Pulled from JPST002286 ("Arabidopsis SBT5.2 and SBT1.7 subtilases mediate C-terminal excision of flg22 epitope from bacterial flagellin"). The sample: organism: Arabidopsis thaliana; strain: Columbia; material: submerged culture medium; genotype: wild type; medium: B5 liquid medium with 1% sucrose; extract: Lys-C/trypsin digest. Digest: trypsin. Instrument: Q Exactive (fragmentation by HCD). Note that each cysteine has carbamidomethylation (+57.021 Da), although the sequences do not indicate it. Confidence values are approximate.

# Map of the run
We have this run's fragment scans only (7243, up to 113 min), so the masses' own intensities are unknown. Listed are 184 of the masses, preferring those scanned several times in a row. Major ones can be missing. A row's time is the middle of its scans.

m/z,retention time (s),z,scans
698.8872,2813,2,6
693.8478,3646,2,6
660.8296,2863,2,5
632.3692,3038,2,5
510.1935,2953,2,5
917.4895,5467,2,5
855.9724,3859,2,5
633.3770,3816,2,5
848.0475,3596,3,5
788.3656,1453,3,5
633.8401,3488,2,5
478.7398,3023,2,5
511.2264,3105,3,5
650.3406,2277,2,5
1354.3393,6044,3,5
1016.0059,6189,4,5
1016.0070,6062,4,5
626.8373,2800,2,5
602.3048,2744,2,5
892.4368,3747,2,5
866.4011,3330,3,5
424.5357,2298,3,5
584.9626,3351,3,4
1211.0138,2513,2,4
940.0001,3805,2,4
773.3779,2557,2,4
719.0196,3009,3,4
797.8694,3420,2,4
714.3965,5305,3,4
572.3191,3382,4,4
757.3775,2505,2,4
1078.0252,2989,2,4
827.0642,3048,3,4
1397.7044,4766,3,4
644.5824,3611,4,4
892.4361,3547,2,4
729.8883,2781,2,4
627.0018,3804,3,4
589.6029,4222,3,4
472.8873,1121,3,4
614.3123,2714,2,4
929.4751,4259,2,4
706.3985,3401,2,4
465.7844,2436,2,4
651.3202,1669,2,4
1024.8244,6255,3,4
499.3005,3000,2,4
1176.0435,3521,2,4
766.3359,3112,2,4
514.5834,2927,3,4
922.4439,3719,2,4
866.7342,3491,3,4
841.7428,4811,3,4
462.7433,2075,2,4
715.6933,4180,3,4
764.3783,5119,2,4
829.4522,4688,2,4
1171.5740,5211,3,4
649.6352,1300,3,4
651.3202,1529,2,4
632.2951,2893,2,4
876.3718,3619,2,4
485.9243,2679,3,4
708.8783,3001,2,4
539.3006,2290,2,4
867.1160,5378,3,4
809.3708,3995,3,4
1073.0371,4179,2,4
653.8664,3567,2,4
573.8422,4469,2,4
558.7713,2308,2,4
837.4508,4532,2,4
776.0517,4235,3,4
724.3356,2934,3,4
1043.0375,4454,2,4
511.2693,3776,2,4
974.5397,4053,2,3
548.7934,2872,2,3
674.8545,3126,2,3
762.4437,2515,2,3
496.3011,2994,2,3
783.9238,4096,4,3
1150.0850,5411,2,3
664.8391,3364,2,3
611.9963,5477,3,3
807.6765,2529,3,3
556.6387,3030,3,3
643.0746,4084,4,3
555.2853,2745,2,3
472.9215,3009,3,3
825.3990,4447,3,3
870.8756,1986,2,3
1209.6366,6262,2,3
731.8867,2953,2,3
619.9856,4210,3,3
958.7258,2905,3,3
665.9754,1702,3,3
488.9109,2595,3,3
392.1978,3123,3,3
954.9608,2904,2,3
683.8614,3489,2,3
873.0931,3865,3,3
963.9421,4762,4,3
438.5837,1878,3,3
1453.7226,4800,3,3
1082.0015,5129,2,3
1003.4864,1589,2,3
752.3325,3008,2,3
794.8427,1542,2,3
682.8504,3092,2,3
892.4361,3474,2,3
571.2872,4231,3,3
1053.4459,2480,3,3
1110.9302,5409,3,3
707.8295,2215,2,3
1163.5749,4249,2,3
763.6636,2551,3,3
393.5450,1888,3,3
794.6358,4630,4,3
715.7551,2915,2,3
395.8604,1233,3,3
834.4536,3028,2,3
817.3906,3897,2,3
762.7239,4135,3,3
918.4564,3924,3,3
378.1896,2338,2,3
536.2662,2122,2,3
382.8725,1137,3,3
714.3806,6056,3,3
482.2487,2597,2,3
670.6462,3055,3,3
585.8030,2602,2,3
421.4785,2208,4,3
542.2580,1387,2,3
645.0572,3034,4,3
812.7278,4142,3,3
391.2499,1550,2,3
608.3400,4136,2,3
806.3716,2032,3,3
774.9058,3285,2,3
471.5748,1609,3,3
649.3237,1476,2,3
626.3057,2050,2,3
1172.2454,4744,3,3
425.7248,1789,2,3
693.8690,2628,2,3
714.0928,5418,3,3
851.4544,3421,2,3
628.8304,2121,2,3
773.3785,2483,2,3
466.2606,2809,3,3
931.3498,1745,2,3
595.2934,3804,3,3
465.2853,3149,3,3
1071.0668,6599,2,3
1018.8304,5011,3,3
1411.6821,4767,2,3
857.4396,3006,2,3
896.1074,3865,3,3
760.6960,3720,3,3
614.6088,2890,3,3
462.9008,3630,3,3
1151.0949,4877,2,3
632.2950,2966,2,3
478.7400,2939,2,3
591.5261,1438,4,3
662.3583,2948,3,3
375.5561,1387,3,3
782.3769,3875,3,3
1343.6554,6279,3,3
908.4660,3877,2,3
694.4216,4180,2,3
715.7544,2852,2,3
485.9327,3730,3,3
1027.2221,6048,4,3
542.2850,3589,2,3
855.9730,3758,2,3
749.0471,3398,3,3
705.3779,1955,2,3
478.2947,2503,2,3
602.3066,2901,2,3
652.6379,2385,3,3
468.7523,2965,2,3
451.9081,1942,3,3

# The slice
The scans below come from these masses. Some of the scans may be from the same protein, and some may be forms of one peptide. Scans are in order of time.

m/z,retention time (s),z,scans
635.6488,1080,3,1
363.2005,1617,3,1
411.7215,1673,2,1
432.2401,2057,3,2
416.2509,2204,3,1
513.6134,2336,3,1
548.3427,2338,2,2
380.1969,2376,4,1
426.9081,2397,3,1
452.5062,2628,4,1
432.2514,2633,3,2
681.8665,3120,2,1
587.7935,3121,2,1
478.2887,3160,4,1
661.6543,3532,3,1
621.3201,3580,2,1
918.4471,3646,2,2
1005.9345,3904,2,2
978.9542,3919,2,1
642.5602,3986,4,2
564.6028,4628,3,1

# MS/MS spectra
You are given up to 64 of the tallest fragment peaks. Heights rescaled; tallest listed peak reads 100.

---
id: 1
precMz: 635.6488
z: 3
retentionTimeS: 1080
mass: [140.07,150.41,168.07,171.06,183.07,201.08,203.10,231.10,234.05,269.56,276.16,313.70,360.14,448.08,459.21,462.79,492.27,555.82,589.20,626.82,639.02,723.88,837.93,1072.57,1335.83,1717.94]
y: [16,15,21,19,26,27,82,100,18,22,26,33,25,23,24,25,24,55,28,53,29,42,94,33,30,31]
Best hit: TEEVVEAKKEEEVEEK
Assignment confidence: 90%
Protein: Cytosolic calcium-binding protein 1 (CCaP1, Q9SXE9, Arabidopsis thaliana)
Peak annotations:
276.16 → y2
203.10 → y3 2+
723.88 → y12 2+
837.93 → y14 2+
231.10 → b2
360.14 → b3
459.21 → b4

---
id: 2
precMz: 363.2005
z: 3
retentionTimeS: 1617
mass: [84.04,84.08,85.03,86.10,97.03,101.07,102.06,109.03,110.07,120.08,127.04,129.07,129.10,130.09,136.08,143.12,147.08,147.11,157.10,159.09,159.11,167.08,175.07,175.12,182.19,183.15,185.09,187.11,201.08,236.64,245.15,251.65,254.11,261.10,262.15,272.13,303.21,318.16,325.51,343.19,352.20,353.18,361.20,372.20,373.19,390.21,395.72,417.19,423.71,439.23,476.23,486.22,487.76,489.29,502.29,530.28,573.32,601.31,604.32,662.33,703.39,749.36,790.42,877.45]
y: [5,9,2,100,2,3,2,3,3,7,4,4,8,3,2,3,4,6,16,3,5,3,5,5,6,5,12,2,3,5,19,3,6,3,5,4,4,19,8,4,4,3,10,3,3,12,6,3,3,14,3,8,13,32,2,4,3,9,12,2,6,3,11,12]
Best hit: LPSSVDWRK
Assignment confidence: 99%
Protein: KDEL-tailed cysteine endopeptidase CEP2 (CEP2, Q9STL4, Arabidopsis thaliana)
Peak annotations:
147.11 → y1
303.21 → y2
489.29 → y3
245.15 → y3 2+
604.32 → y4
703.39 → y5
352.20 → y5 2+
790.42 → y6
395.72 → y6 2+
877.45 → y7
439.23 → y7 2+
487.76 → y8 2+
325.51 → y8 3+
129.10 → y1-H2O
130.09 → y1-NH3
236.64 → y3-NH3 2+
343.19 → y5-H2O 2+
183.15 → a2
147.08 → internal-SS-CO
157.10 → internal-PS-CO
159.11 → internal-SV-CO
167.08 → internal-PS-H2O
175.07 → internal-SS
185.09 → internal-PS
187.11 → internal-SV
254.11 → internal-PSS-H2O
272.13 → internal-PSS
486.22 → internal-PSSVD
84.08 → immonium K-NH3
86.10 → immonium L/I
159.09 → immonium W

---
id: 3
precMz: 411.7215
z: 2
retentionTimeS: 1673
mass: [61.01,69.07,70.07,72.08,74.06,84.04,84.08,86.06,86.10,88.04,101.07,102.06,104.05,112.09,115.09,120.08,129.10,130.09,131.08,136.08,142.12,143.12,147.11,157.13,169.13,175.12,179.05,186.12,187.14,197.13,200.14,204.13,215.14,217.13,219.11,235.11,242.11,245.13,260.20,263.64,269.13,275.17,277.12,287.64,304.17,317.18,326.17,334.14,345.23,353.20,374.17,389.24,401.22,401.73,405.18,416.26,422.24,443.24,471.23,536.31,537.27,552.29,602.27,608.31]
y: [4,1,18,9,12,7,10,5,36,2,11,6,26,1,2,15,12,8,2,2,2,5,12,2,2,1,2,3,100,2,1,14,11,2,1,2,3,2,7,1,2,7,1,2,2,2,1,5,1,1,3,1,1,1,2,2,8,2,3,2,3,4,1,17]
Best hit: TLADFAGK
Assignment confidence: 99%
Protein: Thiol peroxidase (tpx, Q881X9, Pseudomonas syringae)
Peak annotations:
147.11 → y1
204.13 → y2
275.17 → y3
422.24 → y4
537.27 → y5
608.31 → y6
215.14 → b2
129.10 → y1-H2O
130.09 → y1-NH3
186.12 → y2-H2O
197.13 → b2-H2O
74.06 → a1
187.14 → a2
219.11 → internal-FA
334.14 → internal-ADF
405.18 → internal-ADFA
84.08 → immonium K-NH3
86.10 → immonium L/I
88.04 → immonium D
120.08 → immonium F

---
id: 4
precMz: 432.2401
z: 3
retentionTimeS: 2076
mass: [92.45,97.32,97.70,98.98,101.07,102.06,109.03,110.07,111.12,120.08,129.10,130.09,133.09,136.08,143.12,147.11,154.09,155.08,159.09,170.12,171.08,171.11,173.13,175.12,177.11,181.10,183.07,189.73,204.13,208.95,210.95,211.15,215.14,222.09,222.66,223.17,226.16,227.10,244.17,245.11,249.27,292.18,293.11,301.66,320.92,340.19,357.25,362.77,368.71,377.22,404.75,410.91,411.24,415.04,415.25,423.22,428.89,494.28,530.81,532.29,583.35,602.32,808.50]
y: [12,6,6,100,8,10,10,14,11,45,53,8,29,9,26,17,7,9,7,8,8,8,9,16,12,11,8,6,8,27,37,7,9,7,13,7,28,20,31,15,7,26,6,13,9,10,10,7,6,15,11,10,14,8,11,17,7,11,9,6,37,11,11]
Best hit: PELPKM[Oxidation]PEIPK
Assignment confidence: 70%
Other candidates: M[Oxidation]PEIPKPELPK - 15%
Peak annotations for the first candidate:
147.11 → y1
244.17 → y2
357.25 → y3
583.35 → y5
292.18 → y5 2+
227.10 → b2
340.19 → b3
129.10 → y1-H2O
130.09 → y1-NH3
226.16 → y2-H2O
410.91 → precursor-CH4SO 3+
102.06 → immonium E
411.24 → precursor-CH4SO 3+ isotope

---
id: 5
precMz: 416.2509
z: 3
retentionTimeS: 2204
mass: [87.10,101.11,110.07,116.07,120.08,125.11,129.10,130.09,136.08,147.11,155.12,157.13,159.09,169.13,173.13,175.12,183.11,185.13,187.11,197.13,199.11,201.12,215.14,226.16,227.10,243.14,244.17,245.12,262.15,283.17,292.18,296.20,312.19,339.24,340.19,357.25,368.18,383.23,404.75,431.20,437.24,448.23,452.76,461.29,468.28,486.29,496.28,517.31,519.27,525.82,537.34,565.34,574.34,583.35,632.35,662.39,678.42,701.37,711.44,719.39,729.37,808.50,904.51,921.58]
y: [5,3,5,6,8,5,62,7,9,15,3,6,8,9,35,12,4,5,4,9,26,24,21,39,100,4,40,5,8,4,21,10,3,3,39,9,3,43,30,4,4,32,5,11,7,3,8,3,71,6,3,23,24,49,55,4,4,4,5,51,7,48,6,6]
Best hit: VPEIPKPELPK
Assignment confidence: 99%
Protein: Protein PELPK1 (PELPK1, Q9LXB8, Arabidopsis thaliana)
Peak annotations:
147.11 → y1
244.17 → y2
357.25 → y3
486.29 → y4
583.35 → y5
292.18 → y5 2+
711.44 → y6
808.50 → y7
404.75 → y7 2+
921.58 → y8
461.29 → y8 2+
525.82 → y9 2+
574.34 → y10 2+
383.23 → y10 3+
197.13 → b2
129.10 → y1-H2O
130.09 → y1-NH3
226.16 → y2-H2O
339.24 → y3-H2O
468.28 → y4-H2O
565.34 → y5-H2O
283.17 → y5-H2O 2+
437.24 → b8-NH3 2+
169.13 → a2
340.19 → internal-PEI
662.39 → internal-PEIPKP
101.11 → immonium K

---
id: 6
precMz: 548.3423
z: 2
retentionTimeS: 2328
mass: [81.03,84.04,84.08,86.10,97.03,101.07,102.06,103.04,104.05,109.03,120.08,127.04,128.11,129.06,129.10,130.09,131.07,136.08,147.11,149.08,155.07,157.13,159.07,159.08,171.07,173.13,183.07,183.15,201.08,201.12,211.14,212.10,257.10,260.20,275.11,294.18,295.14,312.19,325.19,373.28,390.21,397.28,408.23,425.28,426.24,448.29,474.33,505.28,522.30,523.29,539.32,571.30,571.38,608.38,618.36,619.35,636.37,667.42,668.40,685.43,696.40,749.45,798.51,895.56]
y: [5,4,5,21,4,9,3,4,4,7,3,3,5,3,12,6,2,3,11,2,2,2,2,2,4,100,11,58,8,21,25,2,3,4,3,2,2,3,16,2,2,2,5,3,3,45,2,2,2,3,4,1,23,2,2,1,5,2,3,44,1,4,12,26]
Best hit: TVPINPTLLK
Assignment confidence: 99%
Protein: hypothetical protein (AT9943_LOCUS200, A0A7G2DS41, Arabidopsis thaliana)
Peak annotations:
147.11 → y1
260.20 → y2
373.28 → y3
474.33 → y4
571.38 → y5
685.43 → y6
798.51 → y7
895.56 → y8
448.29 → y8 2+
201.12 → b2
129.10 → y1-H2O
130.09 → y1-NH3
667.42 → y6-H2O
668.40 → y6-NH3
173.13 → a2
183.15 → internal-PI-CO
211.14 → internal-PI
212.10 → internal-NP
294.18 → internal-PTL-H2O
312.19 → internal-PTL
325.19 → internal-PIN
425.28 → internal-PTLL
426.24 → internal-INPT
523.29 → internal-PINPT
636.37 → internal-PINPTL
84.08 → immonium K-NH3
86.10 → immonium L/I

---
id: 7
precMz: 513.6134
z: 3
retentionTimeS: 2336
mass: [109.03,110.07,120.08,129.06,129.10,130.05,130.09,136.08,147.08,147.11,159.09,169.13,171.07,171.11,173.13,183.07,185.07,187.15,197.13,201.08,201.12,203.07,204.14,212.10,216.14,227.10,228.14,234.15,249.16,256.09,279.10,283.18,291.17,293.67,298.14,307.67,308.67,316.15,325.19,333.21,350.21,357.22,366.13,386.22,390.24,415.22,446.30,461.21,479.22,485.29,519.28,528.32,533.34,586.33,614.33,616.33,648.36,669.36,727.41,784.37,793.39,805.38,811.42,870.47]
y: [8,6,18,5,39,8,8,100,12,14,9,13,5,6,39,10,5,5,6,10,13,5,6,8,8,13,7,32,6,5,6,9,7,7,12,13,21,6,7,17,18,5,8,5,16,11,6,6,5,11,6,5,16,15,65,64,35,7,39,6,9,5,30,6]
Best hit: GGPVQVNGTLPEVGSK
Assignment confidence: 90%
Protein: Thiol peroxidase (tpx, Q881X9, Pseudomonas syringae)
Peak annotations:
147.11 → y1
234.15 → y2
291.17 → y3
390.24 → y4
519.28 → y5
616.33 → y6
308.67 → y6 2+
212.10 → b3
129.10 → y1-H2O
130.09 → y1-NH3
216.14 → y2-H2O
870.47 → y9-NH3
793.39 → b9-NH3
325.19 → internal-PVQ
Looks chimeric with: TVRQELYDSLVSK (3+, m/z 513.28): b2 201.12, y3 333.21, b3 357.22, y4 446.30, b4 485.29, y5 533.34, b5 614.33, y6 648.36, b6 727.41, y7 811.42

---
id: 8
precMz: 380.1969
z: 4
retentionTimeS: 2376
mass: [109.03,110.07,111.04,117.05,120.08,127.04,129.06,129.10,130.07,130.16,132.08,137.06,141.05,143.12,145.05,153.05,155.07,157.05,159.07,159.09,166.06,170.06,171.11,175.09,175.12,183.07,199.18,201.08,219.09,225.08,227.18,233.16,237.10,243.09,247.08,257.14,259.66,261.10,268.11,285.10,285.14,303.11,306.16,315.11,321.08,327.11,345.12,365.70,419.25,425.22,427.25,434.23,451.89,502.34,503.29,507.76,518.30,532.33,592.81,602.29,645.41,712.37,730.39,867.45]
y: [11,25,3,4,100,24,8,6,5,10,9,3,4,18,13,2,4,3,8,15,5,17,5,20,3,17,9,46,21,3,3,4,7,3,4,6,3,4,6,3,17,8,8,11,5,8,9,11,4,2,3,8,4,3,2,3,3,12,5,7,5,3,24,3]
Best hit: FWGLFHPDRQSK
Assignment confidence: 90%
Protein: Glucan endo-1,3-beta-glucosidase, acidic isoform (BG2, P33157, Arabidopsis thaliana)
Peak annotations:
518.30 → y4
259.66 → y4 2+
730.39 → y6
365.70 → y6 2+
867.45 → y7
434.23 → y7 2+
507.76 → y8 2+
592.81 → y10 2+
129.10 → y1-H2O
712.37 → y6-H2O
425.22 → y7-H2O 2+
306.16 → a2
110.07 → immonium H
120.08 → immonium F
159.09 → immonium W

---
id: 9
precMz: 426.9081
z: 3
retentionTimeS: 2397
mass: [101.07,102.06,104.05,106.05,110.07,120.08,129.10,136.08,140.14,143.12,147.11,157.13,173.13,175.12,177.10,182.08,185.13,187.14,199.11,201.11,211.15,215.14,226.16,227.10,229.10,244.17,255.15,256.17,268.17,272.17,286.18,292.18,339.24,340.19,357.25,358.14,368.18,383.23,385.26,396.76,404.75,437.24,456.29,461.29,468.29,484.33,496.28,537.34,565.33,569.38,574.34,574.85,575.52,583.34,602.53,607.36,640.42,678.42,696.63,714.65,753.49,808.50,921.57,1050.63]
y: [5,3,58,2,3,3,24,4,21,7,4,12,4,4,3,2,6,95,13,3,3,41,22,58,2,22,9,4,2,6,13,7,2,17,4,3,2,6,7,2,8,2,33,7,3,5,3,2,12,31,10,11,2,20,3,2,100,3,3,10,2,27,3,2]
Best hit: MPEIPKPELPK
Assignment confidence: 99%
Protein: Protein PELPK1 (PELPK1, Q9LXB8, Arabidopsis thaliana)
Peak annotations:
147.11 → y1
244.17 → y2
357.25 → y3
583.34 → y5
292.18 → y5 2+
808.50 → y7
404.75 → y7 2+
921.57 → y8
461.29 → y8 2+
1050.63 → y9
574.34 → y10 2+
383.23 → y10 3+
229.10 → b2
358.14 → b3
129.10 → y1-H2O
226.16 → y2-H2O
339.24 → y3-H2O
468.29 → y4-H2O
565.33 → y5-H2O
201.11 → a2
340.19 → internal-PEI
437.24 → internal-PEIP
102.06 → immonium E
104.05 → immonium M
574.85 → y10 2+ isotope
Looks chimeric with: TLALALPR (2+, m/z 427.78): y1 175.12, b2 215.14, y2 272.17, b3 286.18, y3 385.26, y4 456.29, y5 569.38, y6 640.42

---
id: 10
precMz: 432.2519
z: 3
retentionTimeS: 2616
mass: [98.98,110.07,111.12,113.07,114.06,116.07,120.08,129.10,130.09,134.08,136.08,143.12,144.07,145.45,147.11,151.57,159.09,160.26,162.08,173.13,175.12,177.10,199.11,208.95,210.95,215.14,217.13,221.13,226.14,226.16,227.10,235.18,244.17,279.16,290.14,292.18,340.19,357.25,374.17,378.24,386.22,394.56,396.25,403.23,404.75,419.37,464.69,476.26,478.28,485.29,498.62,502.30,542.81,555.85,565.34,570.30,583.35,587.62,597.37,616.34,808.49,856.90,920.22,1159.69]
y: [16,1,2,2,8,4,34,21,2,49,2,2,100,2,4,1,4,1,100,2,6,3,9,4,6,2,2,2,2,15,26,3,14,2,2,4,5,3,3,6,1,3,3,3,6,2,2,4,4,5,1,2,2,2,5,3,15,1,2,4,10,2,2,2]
Best hit: LPEFPKPELPK
Assignment confidence: 95%
Protein: Protein PELPK1 (PELPK1, Q9LXB8, Arabidopsis thaliana)
Peak annotations:
147.11 → y1
244.17 → y2
357.25 → y3
583.35 → y5
292.18 → y5 2+
808.49 → y7
404.75 → y7 2+
478.28 → y8 2+
542.81 → y9 2+
394.56 → y10 3+
340.19 → b3
129.10 → y1-H2O
130.09 → y1-NH3
226.16 → y2-H2O
565.34 → y5-H2O
120.08 → immonium F

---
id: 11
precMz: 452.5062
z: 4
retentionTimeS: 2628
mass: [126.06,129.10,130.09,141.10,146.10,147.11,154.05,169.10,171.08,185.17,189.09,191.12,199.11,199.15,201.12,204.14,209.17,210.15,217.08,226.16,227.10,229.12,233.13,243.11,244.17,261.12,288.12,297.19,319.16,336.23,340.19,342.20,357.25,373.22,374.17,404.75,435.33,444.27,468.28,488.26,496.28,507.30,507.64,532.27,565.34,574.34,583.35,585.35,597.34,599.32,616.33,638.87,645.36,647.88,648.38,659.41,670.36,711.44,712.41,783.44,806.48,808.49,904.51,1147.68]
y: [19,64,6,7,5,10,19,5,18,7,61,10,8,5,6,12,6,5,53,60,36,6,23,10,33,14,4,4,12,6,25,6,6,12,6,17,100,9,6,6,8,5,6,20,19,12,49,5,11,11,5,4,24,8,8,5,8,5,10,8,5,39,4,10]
Best hit: SEAPKFPEIPKPELPK
Assignment confidence: 99%
Protein: Protein PELPK1 (PELPK1, Q9LXB8, Arabidopsis thaliana)
Peak annotations:
147.11 → y1
244.17 → y2
357.25 → y3
583.35 → y5
711.44 → y6
808.49 → y7
404.75 → y7 2+
1147.68 → y10
574.34 → y10 2+
647.88 → y11 2+
507.30 → y13 3+
217.08 → b2
288.12 → b3
129.10 → y1-H2O
130.09 → y1-NH3
226.16 → y2-H2O
468.28 → y4-H2O
565.34 → y5-H2O
638.87 → y11-H2O 2+
189.09 → a2
297.19 → internal-APK
340.19 → internal-PEI
373.22 → internal-PKF
374.17 → internal-FPE
599.32 → internal-PKFPE
712.41 → internal-PKFPEI
507.64 → y13 3+ isotope
648.38 → y11 2+ isotope

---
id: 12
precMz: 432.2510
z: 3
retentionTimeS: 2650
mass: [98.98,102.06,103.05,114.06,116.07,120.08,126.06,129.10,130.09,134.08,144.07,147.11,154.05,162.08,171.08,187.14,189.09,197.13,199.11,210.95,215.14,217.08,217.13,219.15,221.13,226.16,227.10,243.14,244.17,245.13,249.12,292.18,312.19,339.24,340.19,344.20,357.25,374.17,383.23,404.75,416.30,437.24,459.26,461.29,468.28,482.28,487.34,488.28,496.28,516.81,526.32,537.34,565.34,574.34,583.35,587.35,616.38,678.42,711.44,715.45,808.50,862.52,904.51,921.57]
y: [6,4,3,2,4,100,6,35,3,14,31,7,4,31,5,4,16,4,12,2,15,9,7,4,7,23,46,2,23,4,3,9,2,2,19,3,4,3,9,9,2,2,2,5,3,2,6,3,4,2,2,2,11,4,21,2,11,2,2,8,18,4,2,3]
Against scan 11, this peptide measures about 512.26 Da lighter. Recurring here: scan 11's y1, y2, y3, y5, y6, y7, y7 2+ and y10 2+.
Best hit: FPEIPKPELPK
Assignment confidence: 99%
Protein: Protein PELPK1 (PELPK1, Q9LXB8, Arabidopsis thaliana)
Peak annotations:
147.11 → y1
244.17 → y2
357.25 → y3
583.35 → y5
292.18 → y5 2+
711.44 → y6
808.50 → y7
404.75 → y7 2+
921.57 → y8
461.29 → y8 2+
574.34 → y10 2+
383.23 → y10 3+
245.13 → b2
374.17 → b3
129.10 → y1-H2O
130.09 → y1-NH3
226.16 → y2-H2O
339.24 → y3-H2O
468.28 → y4-H2O
565.34 → y5-H2O
516.81 → y9-H2O 2+
217.13 → a2
340.19 → internal-PEI
437.24 → internal-PEIP
102.06 → immonium E
120.08 → immonium F

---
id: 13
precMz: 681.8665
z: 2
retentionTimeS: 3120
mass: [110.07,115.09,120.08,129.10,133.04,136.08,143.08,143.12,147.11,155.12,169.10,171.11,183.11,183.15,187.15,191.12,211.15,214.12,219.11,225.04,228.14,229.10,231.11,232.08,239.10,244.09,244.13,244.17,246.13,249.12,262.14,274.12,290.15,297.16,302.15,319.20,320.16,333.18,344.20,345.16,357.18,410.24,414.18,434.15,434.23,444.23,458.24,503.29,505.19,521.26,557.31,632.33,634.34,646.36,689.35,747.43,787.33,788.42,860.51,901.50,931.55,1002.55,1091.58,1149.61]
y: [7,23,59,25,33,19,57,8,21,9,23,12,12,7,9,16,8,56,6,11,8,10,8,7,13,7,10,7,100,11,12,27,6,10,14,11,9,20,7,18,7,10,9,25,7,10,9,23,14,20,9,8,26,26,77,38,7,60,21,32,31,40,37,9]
Best hit: AAAFTLVGEGLADK
Assignment confidence: 99%
Protein: Thiol peroxidase (tpx, Q881X9, Pseudomonas syringae)
Peak annotations:
147.11 → y1
262.14 → y2
333.18 → y3
503.29 → y5
632.33 → y6
689.35 → y7
788.42 → y8
901.50 → y9
1002.55 → y10
1149.61 → y11
646.36 → y13 2+
143.08 → b2
214.12 → b3
129.10 → y1-H2O
244.13 → y2-H2O
444.23 → b5-H2O
557.31 → b6-H2O
115.09 → a2
143.12 → internal-GL-CO
171.11 → internal-GL
191.12 → internal-AF-CO
219.11 → internal-AF
231.11 → internal-FT-H2O
244.09 → internal-GEG
249.12 → internal-FT
290.15 → internal-AAF
302.15 → internal-AFT-H2O
320.16 → internal-AFT
357.18 → internal-GEGL
120.08 → immonium F
Looks chimeric with: CLCAILLSDTAK (2+, m/z 682.85): b2 274.12, y3 319.20, b3 434.15, y4 434.23, b4 505.19, y5 521.26, y6 634.34, y7 747.43, y8 860.51, y9 931.55, y10 1091.58

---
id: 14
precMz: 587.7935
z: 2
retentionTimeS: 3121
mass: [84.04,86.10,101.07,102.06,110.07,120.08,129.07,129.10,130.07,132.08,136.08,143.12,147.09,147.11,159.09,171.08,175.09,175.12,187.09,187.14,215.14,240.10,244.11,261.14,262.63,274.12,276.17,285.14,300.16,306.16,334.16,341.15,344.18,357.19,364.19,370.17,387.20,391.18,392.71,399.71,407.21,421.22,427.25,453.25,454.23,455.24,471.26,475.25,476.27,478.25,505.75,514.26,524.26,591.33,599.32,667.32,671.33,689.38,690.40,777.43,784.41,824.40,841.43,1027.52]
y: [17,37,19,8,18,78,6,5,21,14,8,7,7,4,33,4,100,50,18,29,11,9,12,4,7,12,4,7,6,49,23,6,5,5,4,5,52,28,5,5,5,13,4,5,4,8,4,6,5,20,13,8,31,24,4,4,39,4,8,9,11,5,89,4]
Compared with scan 8, the neutral mass is about 343.19 Da lighter. Moved by the same mass, divided by the ion's charge: that scan's y4 to 175.12 (y1 here), y6 to 387.20 (y3 here), y7 to 524.26 (y4 here), y7 2+ to 262.63 (y4 2+ here), y10 2+ to 421.22 (y7 2+ here).
Best hit: FWGLFHPDR
Assignment confidence: 99%
Protein: Glucan endo-1,3-beta-glucosidase, acidic isoform (BG2, P33157, Arabidopsis thaliana)
Peak annotations:
175.12 → y1
387.20 → y3
524.26 → y4
262.63 → y4 2+
671.33 → y5
784.41 → y6
392.71 → y6 2+
841.43 → y7
421.22 → y7 2+
1027.52 → y8
514.26 → y8 2+
334.16 → b2
391.18 → b3
370.17 → y3-NH3
824.40 → y7-NH3
505.75 → y8-NH3 2+
306.16 → a2
244.11 → internal-WG
285.14 → internal-FH
357.19 → internal-WGL
455.24 → internal-GLFH
86.10 → immonium L/I
110.07 → immonium H
120.08 → immonium F
159.09 → immonium W

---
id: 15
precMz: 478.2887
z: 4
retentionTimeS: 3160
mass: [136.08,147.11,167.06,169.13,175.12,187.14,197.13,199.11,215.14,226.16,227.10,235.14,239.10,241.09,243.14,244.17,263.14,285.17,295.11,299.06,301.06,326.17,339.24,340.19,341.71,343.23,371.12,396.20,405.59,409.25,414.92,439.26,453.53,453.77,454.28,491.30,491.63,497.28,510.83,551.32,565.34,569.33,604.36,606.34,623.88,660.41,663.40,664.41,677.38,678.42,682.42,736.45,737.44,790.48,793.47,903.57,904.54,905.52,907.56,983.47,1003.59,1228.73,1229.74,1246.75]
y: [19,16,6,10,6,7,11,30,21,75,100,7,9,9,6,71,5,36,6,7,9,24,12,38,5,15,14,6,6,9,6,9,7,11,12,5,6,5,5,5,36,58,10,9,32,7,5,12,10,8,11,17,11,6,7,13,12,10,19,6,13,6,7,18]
Against scan 5, this peptide measures about 663.39 Da heavier. Shared peaks include that scan's b2, y1 and y2. Shifted by that mass, divided by the ion's charge: that scan's y5 to 1246.75 (y11 here), y5 2+ to 623.88 (y11 2+ here), y7 2+ to 736.45 (y13 2+ here), y10 3+ to 604.36 (y16 3+ here).
Best hit: VPEIPKPELPKLPEVPK
Assignment confidence: 99%
Protein: Protein PELPK1 (PELPK1, Q9LXB8, Arabidopsis thaliana)
Peak annotations:
147.11 → y1
244.17 → y2
343.23 → y3
569.33 → y5
285.17 → y5 2+
682.42 → y6
341.71 → y6 2+
907.56 → y8
454.28 → y8 2+
510.83 → y9 2+
1246.75 → y11
623.88 → y11 2+
736.45 → y13 2+
491.30 → y13 3+
604.36 → y16 3+
453.53 → y16 4+
197.13 → b2
326.17 → b3
439.26 → b4
664.41 → b6
1003.59 → b9
1228.73 → b11
226.16 → y2-H2O
551.32 → y5-H2O
793.47 → y7-NH3
1229.74 → y11-NH3
169.13 → a2
199.11 → internal-PE-CO
215.14 → internal-EI-CO
227.10 → internal-PE
243.14 → internal-EI
339.24 → internal-IPK
340.19 → internal-PEI
565.34 → internal-PEIPK
678.42 → internal-PELPKL
453.77 → y16 4+ isotope
491.63 → y13 3+ isotope

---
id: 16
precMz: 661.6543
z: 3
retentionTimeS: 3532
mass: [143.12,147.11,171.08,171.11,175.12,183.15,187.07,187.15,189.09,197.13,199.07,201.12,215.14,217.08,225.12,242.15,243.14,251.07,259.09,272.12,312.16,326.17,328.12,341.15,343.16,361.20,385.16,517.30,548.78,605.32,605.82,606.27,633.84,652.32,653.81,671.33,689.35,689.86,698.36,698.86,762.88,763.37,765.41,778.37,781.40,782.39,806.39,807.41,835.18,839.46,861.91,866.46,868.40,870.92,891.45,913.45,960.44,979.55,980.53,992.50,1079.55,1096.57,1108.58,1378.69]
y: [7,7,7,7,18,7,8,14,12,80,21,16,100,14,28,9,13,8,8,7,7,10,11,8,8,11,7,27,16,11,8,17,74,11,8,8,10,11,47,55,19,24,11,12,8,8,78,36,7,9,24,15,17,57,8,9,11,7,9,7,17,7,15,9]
Best hit: EIESEEGLSTLYDRWR
Assignment confidence: 99%
Protein: KDEL-tailed cysteine endopeptidase CEP2 (CEP2, Q9STL4, Arabidopsis thaliana)
Peak annotations:
175.12 → y1
361.20 → y2
517.30 → y3
548.78 → y8 2+
605.32 → y9 2+
633.84 → y10 2+
698.36 → y11 2+
762.88 → y12 2+
806.39 → y13 2+
870.92 → y14 2+
243.14 → b2
891.45 → y6-NH3
992.50 → y7-NH3
1378.69 → y11-NH3
689.35 → y11-H2O 2+
861.91 → y14-H2O 2+
225.12 → b2-H2O
215.14 → a2
143.12 → internal-GL-CO
171.08 → internal-ST-H2O
171.11 → internal-GL
187.07 → internal-EG
189.09 → internal-ST
199.07 → internal-ES-H2O
201.12 → internal-LS
217.08 → internal-ES
259.09 → internal-EE
689.86 → y11-H2O 2+ isotope
698.86 → y11 2+ isotope

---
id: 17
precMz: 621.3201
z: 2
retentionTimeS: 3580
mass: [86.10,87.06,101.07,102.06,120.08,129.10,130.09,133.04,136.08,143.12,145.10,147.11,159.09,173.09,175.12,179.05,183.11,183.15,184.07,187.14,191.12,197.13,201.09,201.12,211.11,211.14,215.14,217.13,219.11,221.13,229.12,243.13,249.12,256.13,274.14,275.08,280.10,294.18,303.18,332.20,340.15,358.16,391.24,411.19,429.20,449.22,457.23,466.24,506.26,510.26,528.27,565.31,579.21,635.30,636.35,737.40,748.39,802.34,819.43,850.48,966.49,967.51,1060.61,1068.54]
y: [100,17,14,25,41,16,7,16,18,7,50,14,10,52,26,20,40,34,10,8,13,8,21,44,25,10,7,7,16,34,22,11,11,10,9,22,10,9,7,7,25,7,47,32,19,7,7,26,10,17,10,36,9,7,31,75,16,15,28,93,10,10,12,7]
Best hit: TATFALEDPFK as its M+2 isotope
Assignment confidence: 99%
Protein: Stigma-specific STIG1-like protein 2 (At5g55110, Q9FLQ0, Arabidopsis thaliana)
Peak annotations:
147.11 → y1
294.18 → y2
391.24 → y3
506.26 → y4
635.30 → y5
748.39 → y6
819.43 → y7
966.49 → y8
173.09 → b2
274.14 → b3
129.10 → y1-H2O
130.09 → y1-NH3
256.13 → b3-H2O
145.10 → a2
332.20 → internal-FAL
340.15 → internal-LED-H2O
358.16 → internal-LED
429.20 → internal-ALED
86.10 → immonium L/I
102.06 → immonium E
120.08 → immonium F

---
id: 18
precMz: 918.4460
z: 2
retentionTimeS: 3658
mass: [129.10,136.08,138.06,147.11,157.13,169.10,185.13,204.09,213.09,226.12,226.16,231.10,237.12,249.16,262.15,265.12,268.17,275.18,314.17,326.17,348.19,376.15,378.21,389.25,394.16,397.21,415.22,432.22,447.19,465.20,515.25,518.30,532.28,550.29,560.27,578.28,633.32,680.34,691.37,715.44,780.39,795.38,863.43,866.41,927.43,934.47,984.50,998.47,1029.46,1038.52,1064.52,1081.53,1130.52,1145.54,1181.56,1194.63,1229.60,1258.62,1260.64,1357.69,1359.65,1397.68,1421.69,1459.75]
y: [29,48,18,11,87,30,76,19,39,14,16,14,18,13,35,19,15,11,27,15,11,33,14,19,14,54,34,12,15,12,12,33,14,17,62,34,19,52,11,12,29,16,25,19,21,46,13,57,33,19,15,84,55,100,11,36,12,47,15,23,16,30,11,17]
Best hit: AIETYIFAM[Oxidation]FDENKK
Assignment confidence: 99%
Protein: Glucan endo-1,3-beta-glucosidase, acidic isoform (BG2, P33157, Arabidopsis thaliana)
Peak annotations:
147.11 → y1
389.25 → y3
518.30 → y4
633.32 → y5
780.39 → y6
927.43 → y7
998.47 → y8
1145.54 → y9
1258.62 → y10
1421.69 → y11
185.13 → b2
314.17 → b3
415.22 → b4
578.28 → b5
691.37 → b6
129.10 → y1-H2O
863.43 → y7-CH4SO
934.47 → y8-CH4SO
1081.53 → y9-CH4SO
1194.63 → y10-CH4SO
1357.69 → y11-CH4SO
397.21 → b4-H2O
560.27 → b5-H2O
157.13 → a2
550.29 → a5
213.09 → internal-ET-H2O
231.10 → internal-ET
237.12 → internal-TY-CO
265.12 → internal-TY
376.15 → internal-ETY-H2O
378.21 → internal-TYI
394.16 → internal-ETY
136.08 → immonium Y

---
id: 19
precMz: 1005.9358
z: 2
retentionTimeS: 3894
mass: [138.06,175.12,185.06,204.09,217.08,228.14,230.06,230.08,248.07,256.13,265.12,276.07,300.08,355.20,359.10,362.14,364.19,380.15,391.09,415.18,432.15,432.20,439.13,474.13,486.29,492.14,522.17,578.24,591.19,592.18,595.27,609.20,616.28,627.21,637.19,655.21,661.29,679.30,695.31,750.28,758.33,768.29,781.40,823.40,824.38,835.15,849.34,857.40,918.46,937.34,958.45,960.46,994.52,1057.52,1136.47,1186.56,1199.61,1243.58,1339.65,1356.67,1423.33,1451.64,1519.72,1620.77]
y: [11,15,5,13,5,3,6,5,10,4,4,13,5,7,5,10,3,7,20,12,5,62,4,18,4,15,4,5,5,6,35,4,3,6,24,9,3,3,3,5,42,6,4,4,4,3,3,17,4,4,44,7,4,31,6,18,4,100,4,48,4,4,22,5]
Best hit: SEDCYLICFDFTRER
Assignment confidence: 90%
Protein: F-box protein At3g20690 (At3g20690, Q1PEN8, Arabidopsis thaliana)
Peak annotations:
175.12 → y1
823.40 → y6
1243.58 → y9
1356.67 → y10
1519.72 → y11
217.08 → b2
492.14 → b4
655.21 → b5
768.29 → b6
1339.65 → y10-NH3
474.13 → b4-H2O
637.19 → b5-H2O
750.28 → b6-H2O
627.21 → a5
439.13 → internal-DCY

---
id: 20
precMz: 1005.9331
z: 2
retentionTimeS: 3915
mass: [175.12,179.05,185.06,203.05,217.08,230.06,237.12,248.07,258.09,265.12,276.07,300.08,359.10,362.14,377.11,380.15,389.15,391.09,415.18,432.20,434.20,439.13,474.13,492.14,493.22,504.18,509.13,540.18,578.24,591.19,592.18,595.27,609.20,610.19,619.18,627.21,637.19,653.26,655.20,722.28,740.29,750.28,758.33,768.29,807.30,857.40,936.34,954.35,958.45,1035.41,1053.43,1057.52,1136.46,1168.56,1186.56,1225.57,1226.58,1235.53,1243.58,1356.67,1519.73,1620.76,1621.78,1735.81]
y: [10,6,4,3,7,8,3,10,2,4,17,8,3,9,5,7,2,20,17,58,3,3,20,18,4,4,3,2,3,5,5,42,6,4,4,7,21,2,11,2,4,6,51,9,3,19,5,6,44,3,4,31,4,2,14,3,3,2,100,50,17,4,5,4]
Same precursor as scan 19 and at about the same time. Recurring here: that scan's b2, b4, b5, b6, y1, y9, y10 and y11.
Best hit: SEDCYLICFDFTRER
Assignment confidence: 65%
Other candidates: SECDYLICFDFTRER - 25%
Protein: F-box protein At3g20690 (At3g20690, Q1PEN8, Arabidopsis thaliana), if the peptide is right
Peak annotations for the first candidate:
175.12 → y1
1243.58 → y9
1356.67 → y10
1519.73 → y11
217.08 → b2
492.14 → b4
655.20 → b5
768.29 → b6
1225.57 → y9-H2O
474.13 → b4-H2O
637.19 → b5-H2O
750.28 → b6-H2O
627.21 → a5
740.29 → a6
439.13 → internal-DCY
1226.58 → y9-H2O isotope

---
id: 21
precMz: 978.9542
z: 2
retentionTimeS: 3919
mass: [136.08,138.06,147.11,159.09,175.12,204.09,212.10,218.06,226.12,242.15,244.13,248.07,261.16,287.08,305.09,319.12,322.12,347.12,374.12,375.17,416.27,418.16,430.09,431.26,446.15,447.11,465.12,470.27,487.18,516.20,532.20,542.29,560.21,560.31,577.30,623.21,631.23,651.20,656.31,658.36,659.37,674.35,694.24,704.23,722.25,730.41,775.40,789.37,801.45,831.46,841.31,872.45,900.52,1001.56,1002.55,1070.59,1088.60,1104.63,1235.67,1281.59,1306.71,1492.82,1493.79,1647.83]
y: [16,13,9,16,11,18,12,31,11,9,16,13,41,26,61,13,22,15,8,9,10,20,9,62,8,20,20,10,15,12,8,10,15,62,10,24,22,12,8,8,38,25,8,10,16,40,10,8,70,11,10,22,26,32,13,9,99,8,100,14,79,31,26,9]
Best hit: CGSCWAFSTVAAVEGINK
Assignment confidence: 99%
Protein: KDEL-tailed cysteine endopeptidase CEP2 (CEP2, Q9STL4, Arabidopsis thaliana) (or a close relative)
Peak annotations:
147.11 → y1
261.16 → y2
431.26 → y4
560.31 → y5
659.37 → y6
730.41 → y7
801.45 → y8
900.52 → y9
1001.56 → y10
1088.60 → y11
1235.67 → y12
1306.71 → y13
218.06 → b2
305.09 → b3
465.12 → b4
651.20 → b5
722.25 → b6
244.13 → y2-NH3
542.29 → y5-H2O
1070.59 → y11-H2O
287.08 → b3-H2O
447.11 → b4-H2O
704.23 → b6-H2O
623.21 → a5
694.24 → a6
242.15 → internal-VAA
248.07 → internal-SC
319.12 → internal-CW-CO
347.12 → internal-CW
418.16 → internal-CWA
159.09 → immonium W

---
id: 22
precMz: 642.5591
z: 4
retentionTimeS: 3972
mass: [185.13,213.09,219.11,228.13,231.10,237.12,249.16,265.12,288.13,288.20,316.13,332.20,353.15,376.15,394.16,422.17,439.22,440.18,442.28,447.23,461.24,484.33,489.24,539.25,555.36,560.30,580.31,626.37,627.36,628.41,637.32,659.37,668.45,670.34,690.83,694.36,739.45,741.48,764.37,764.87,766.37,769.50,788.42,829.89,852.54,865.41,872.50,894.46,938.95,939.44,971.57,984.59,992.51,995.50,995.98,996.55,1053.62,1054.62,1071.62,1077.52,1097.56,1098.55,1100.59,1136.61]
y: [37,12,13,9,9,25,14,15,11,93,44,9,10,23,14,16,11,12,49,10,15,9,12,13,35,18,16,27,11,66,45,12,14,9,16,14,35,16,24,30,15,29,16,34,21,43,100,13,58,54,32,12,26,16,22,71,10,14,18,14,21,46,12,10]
Best hit: AIETYIFAMFDENKKEPTYEK
Assignment confidence: 90%
Protein: Glucan endo-1,3-beta-glucosidase, acidic isoform (BG2, P33157, Arabidopsis thaliana)
Peak annotations:
439.22 → y3
637.32 → y5
766.37 → y6
894.46 → y7
1136.61 → y9
690.83 → y11 2+
764.37 → y12 2+
829.89 → y13 2+
865.41 → y14 2+
938.95 → y15 2+
995.50 → y16 2+
185.13 → b2
560.30 → y9-NH3 2+
376.15 → internal-ETY-H2O
394.16 → internal-ETY
764.87 → y12 2+ isotope

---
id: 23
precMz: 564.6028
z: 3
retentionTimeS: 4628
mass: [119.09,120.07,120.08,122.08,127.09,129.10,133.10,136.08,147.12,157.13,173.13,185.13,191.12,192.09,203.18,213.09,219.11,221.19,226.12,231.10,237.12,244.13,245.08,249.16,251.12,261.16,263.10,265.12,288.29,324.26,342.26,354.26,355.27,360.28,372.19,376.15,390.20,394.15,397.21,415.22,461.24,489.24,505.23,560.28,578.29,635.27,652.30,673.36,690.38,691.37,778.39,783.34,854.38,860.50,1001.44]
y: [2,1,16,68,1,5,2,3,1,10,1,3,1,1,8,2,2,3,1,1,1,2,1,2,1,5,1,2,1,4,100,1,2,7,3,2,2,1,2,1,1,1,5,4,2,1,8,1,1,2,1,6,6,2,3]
Compared with scan 18, this peptide measures about 144.09 Da lighter. The peaks in common include that scan's b2, b4, b5, b6 and y1. Shifted by that mass: that scan's y7 to 783.34 (y6 here), y8 to 854.38 (y7 here), y9 to 1001.44 (y8 here).
Best hit: AIETYIFAMFDENK
Assignment confidence: 99%
Protein: Glucan endo-1,3-beta-glucosidase, acidic isoform (BG2, P33157, Arabidopsis thaliana)
Peak annotations:
147.12 → y1
261.16 → y2
390.20 → y3
505.23 → y4
652.30 → y5
783.34 → y6
854.38 → y7
1001.44 → y8
185.13 → b2
415.22 → b4
578.29 → b5
691.37 → b6
129.10 → y1-H2O
244.13 → y2-NH3
372.19 → y3-H2O
635.27 → y5-NH3
397.21 → b4-H2O
560.28 → b5-H2O
673.36 → b6-H2O
157.13 → a2
120.08 → immonium F
136.08 → immonium Y

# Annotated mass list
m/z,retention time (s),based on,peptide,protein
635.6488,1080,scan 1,TEEVVEAKKEEEVEEK,CCaP1
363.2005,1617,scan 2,LPSSVDWRK,CEP2
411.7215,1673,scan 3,TLADFAGK,tpx
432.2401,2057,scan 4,PELPKM[Oxidation]PEIPK (uncertain),-
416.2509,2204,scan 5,VPEIPKPELPK,PELPK1
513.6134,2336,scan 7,GGPVQVNGTLPEVGSK,tpx
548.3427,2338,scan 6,TVPINPTLLK,hypothetical protein (A0A7G2DS41)
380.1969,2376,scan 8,FWGLFHPDRQSK,BG2
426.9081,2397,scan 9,MPEIPKPELPK,PELPK1
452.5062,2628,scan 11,SEAPKFPEIPKPELPK,PELPK1
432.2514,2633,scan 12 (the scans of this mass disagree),FPEIPKPELPK,PELPK1
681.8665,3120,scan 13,AAAFTLVGEGLADK,tpx
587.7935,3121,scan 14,FWGLFHPDR,BG2
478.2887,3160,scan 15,VPEIPKPELPKLPEVPK,PELPK1
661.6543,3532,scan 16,EIESEEGLSTLYDRWR,CEP2
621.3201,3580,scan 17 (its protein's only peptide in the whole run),TATFALEDPFK as its M+2 isotope,At5g55110 (rests on one peptide)
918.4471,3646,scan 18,AIETYIFAM[Oxidation]FDENKK,BG2
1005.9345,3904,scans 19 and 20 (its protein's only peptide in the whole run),SEDCYLICFDFTRER,At3g20690 (rests on one peptide)
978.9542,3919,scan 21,CGSCWAFSTVAAVEGINK,CEP2 (or a close relative)
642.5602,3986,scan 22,AIETYIFAMFDENKKEPTYEK,BG2
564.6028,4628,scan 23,AIETYIFAMFDENK,BG2

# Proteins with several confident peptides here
- Scans 2, 16 and 21: 3 peptides of KDEL-tailed cysteine endopeptidase CEP2 (CEP2, Q9STL4, Arabidopsis thaliana). These scans cover residues 27-42, 128-136 and 149-166 of its 361 residues. 1 of the peptides could also come from a close relative.
- Scans 3, 7 and 13: 3 peptides of Thiol peroxidase (tpx, Q881X9, Pseudomonas syringae). These scans cover residues 8-45 of its 166 residues.
- Scans 5, 9, 10, 11, 12 and 15: 6 peptides of Protein PELPK1 (PELPK1, Q9LXB8, Arabidopsis thaliana). These scans cover residues 59-69, 114-135, 191-207 and 308-323 of its 370 residues.
- Scans 8, 14, 18, 22 and 23: 5 peptides of Glucan endo-1,3-beta-glucosidase, acidic isoform (BG2, P33157, Arabidopsis thaliana). These scans cover residues 301-333 of its 339 residues.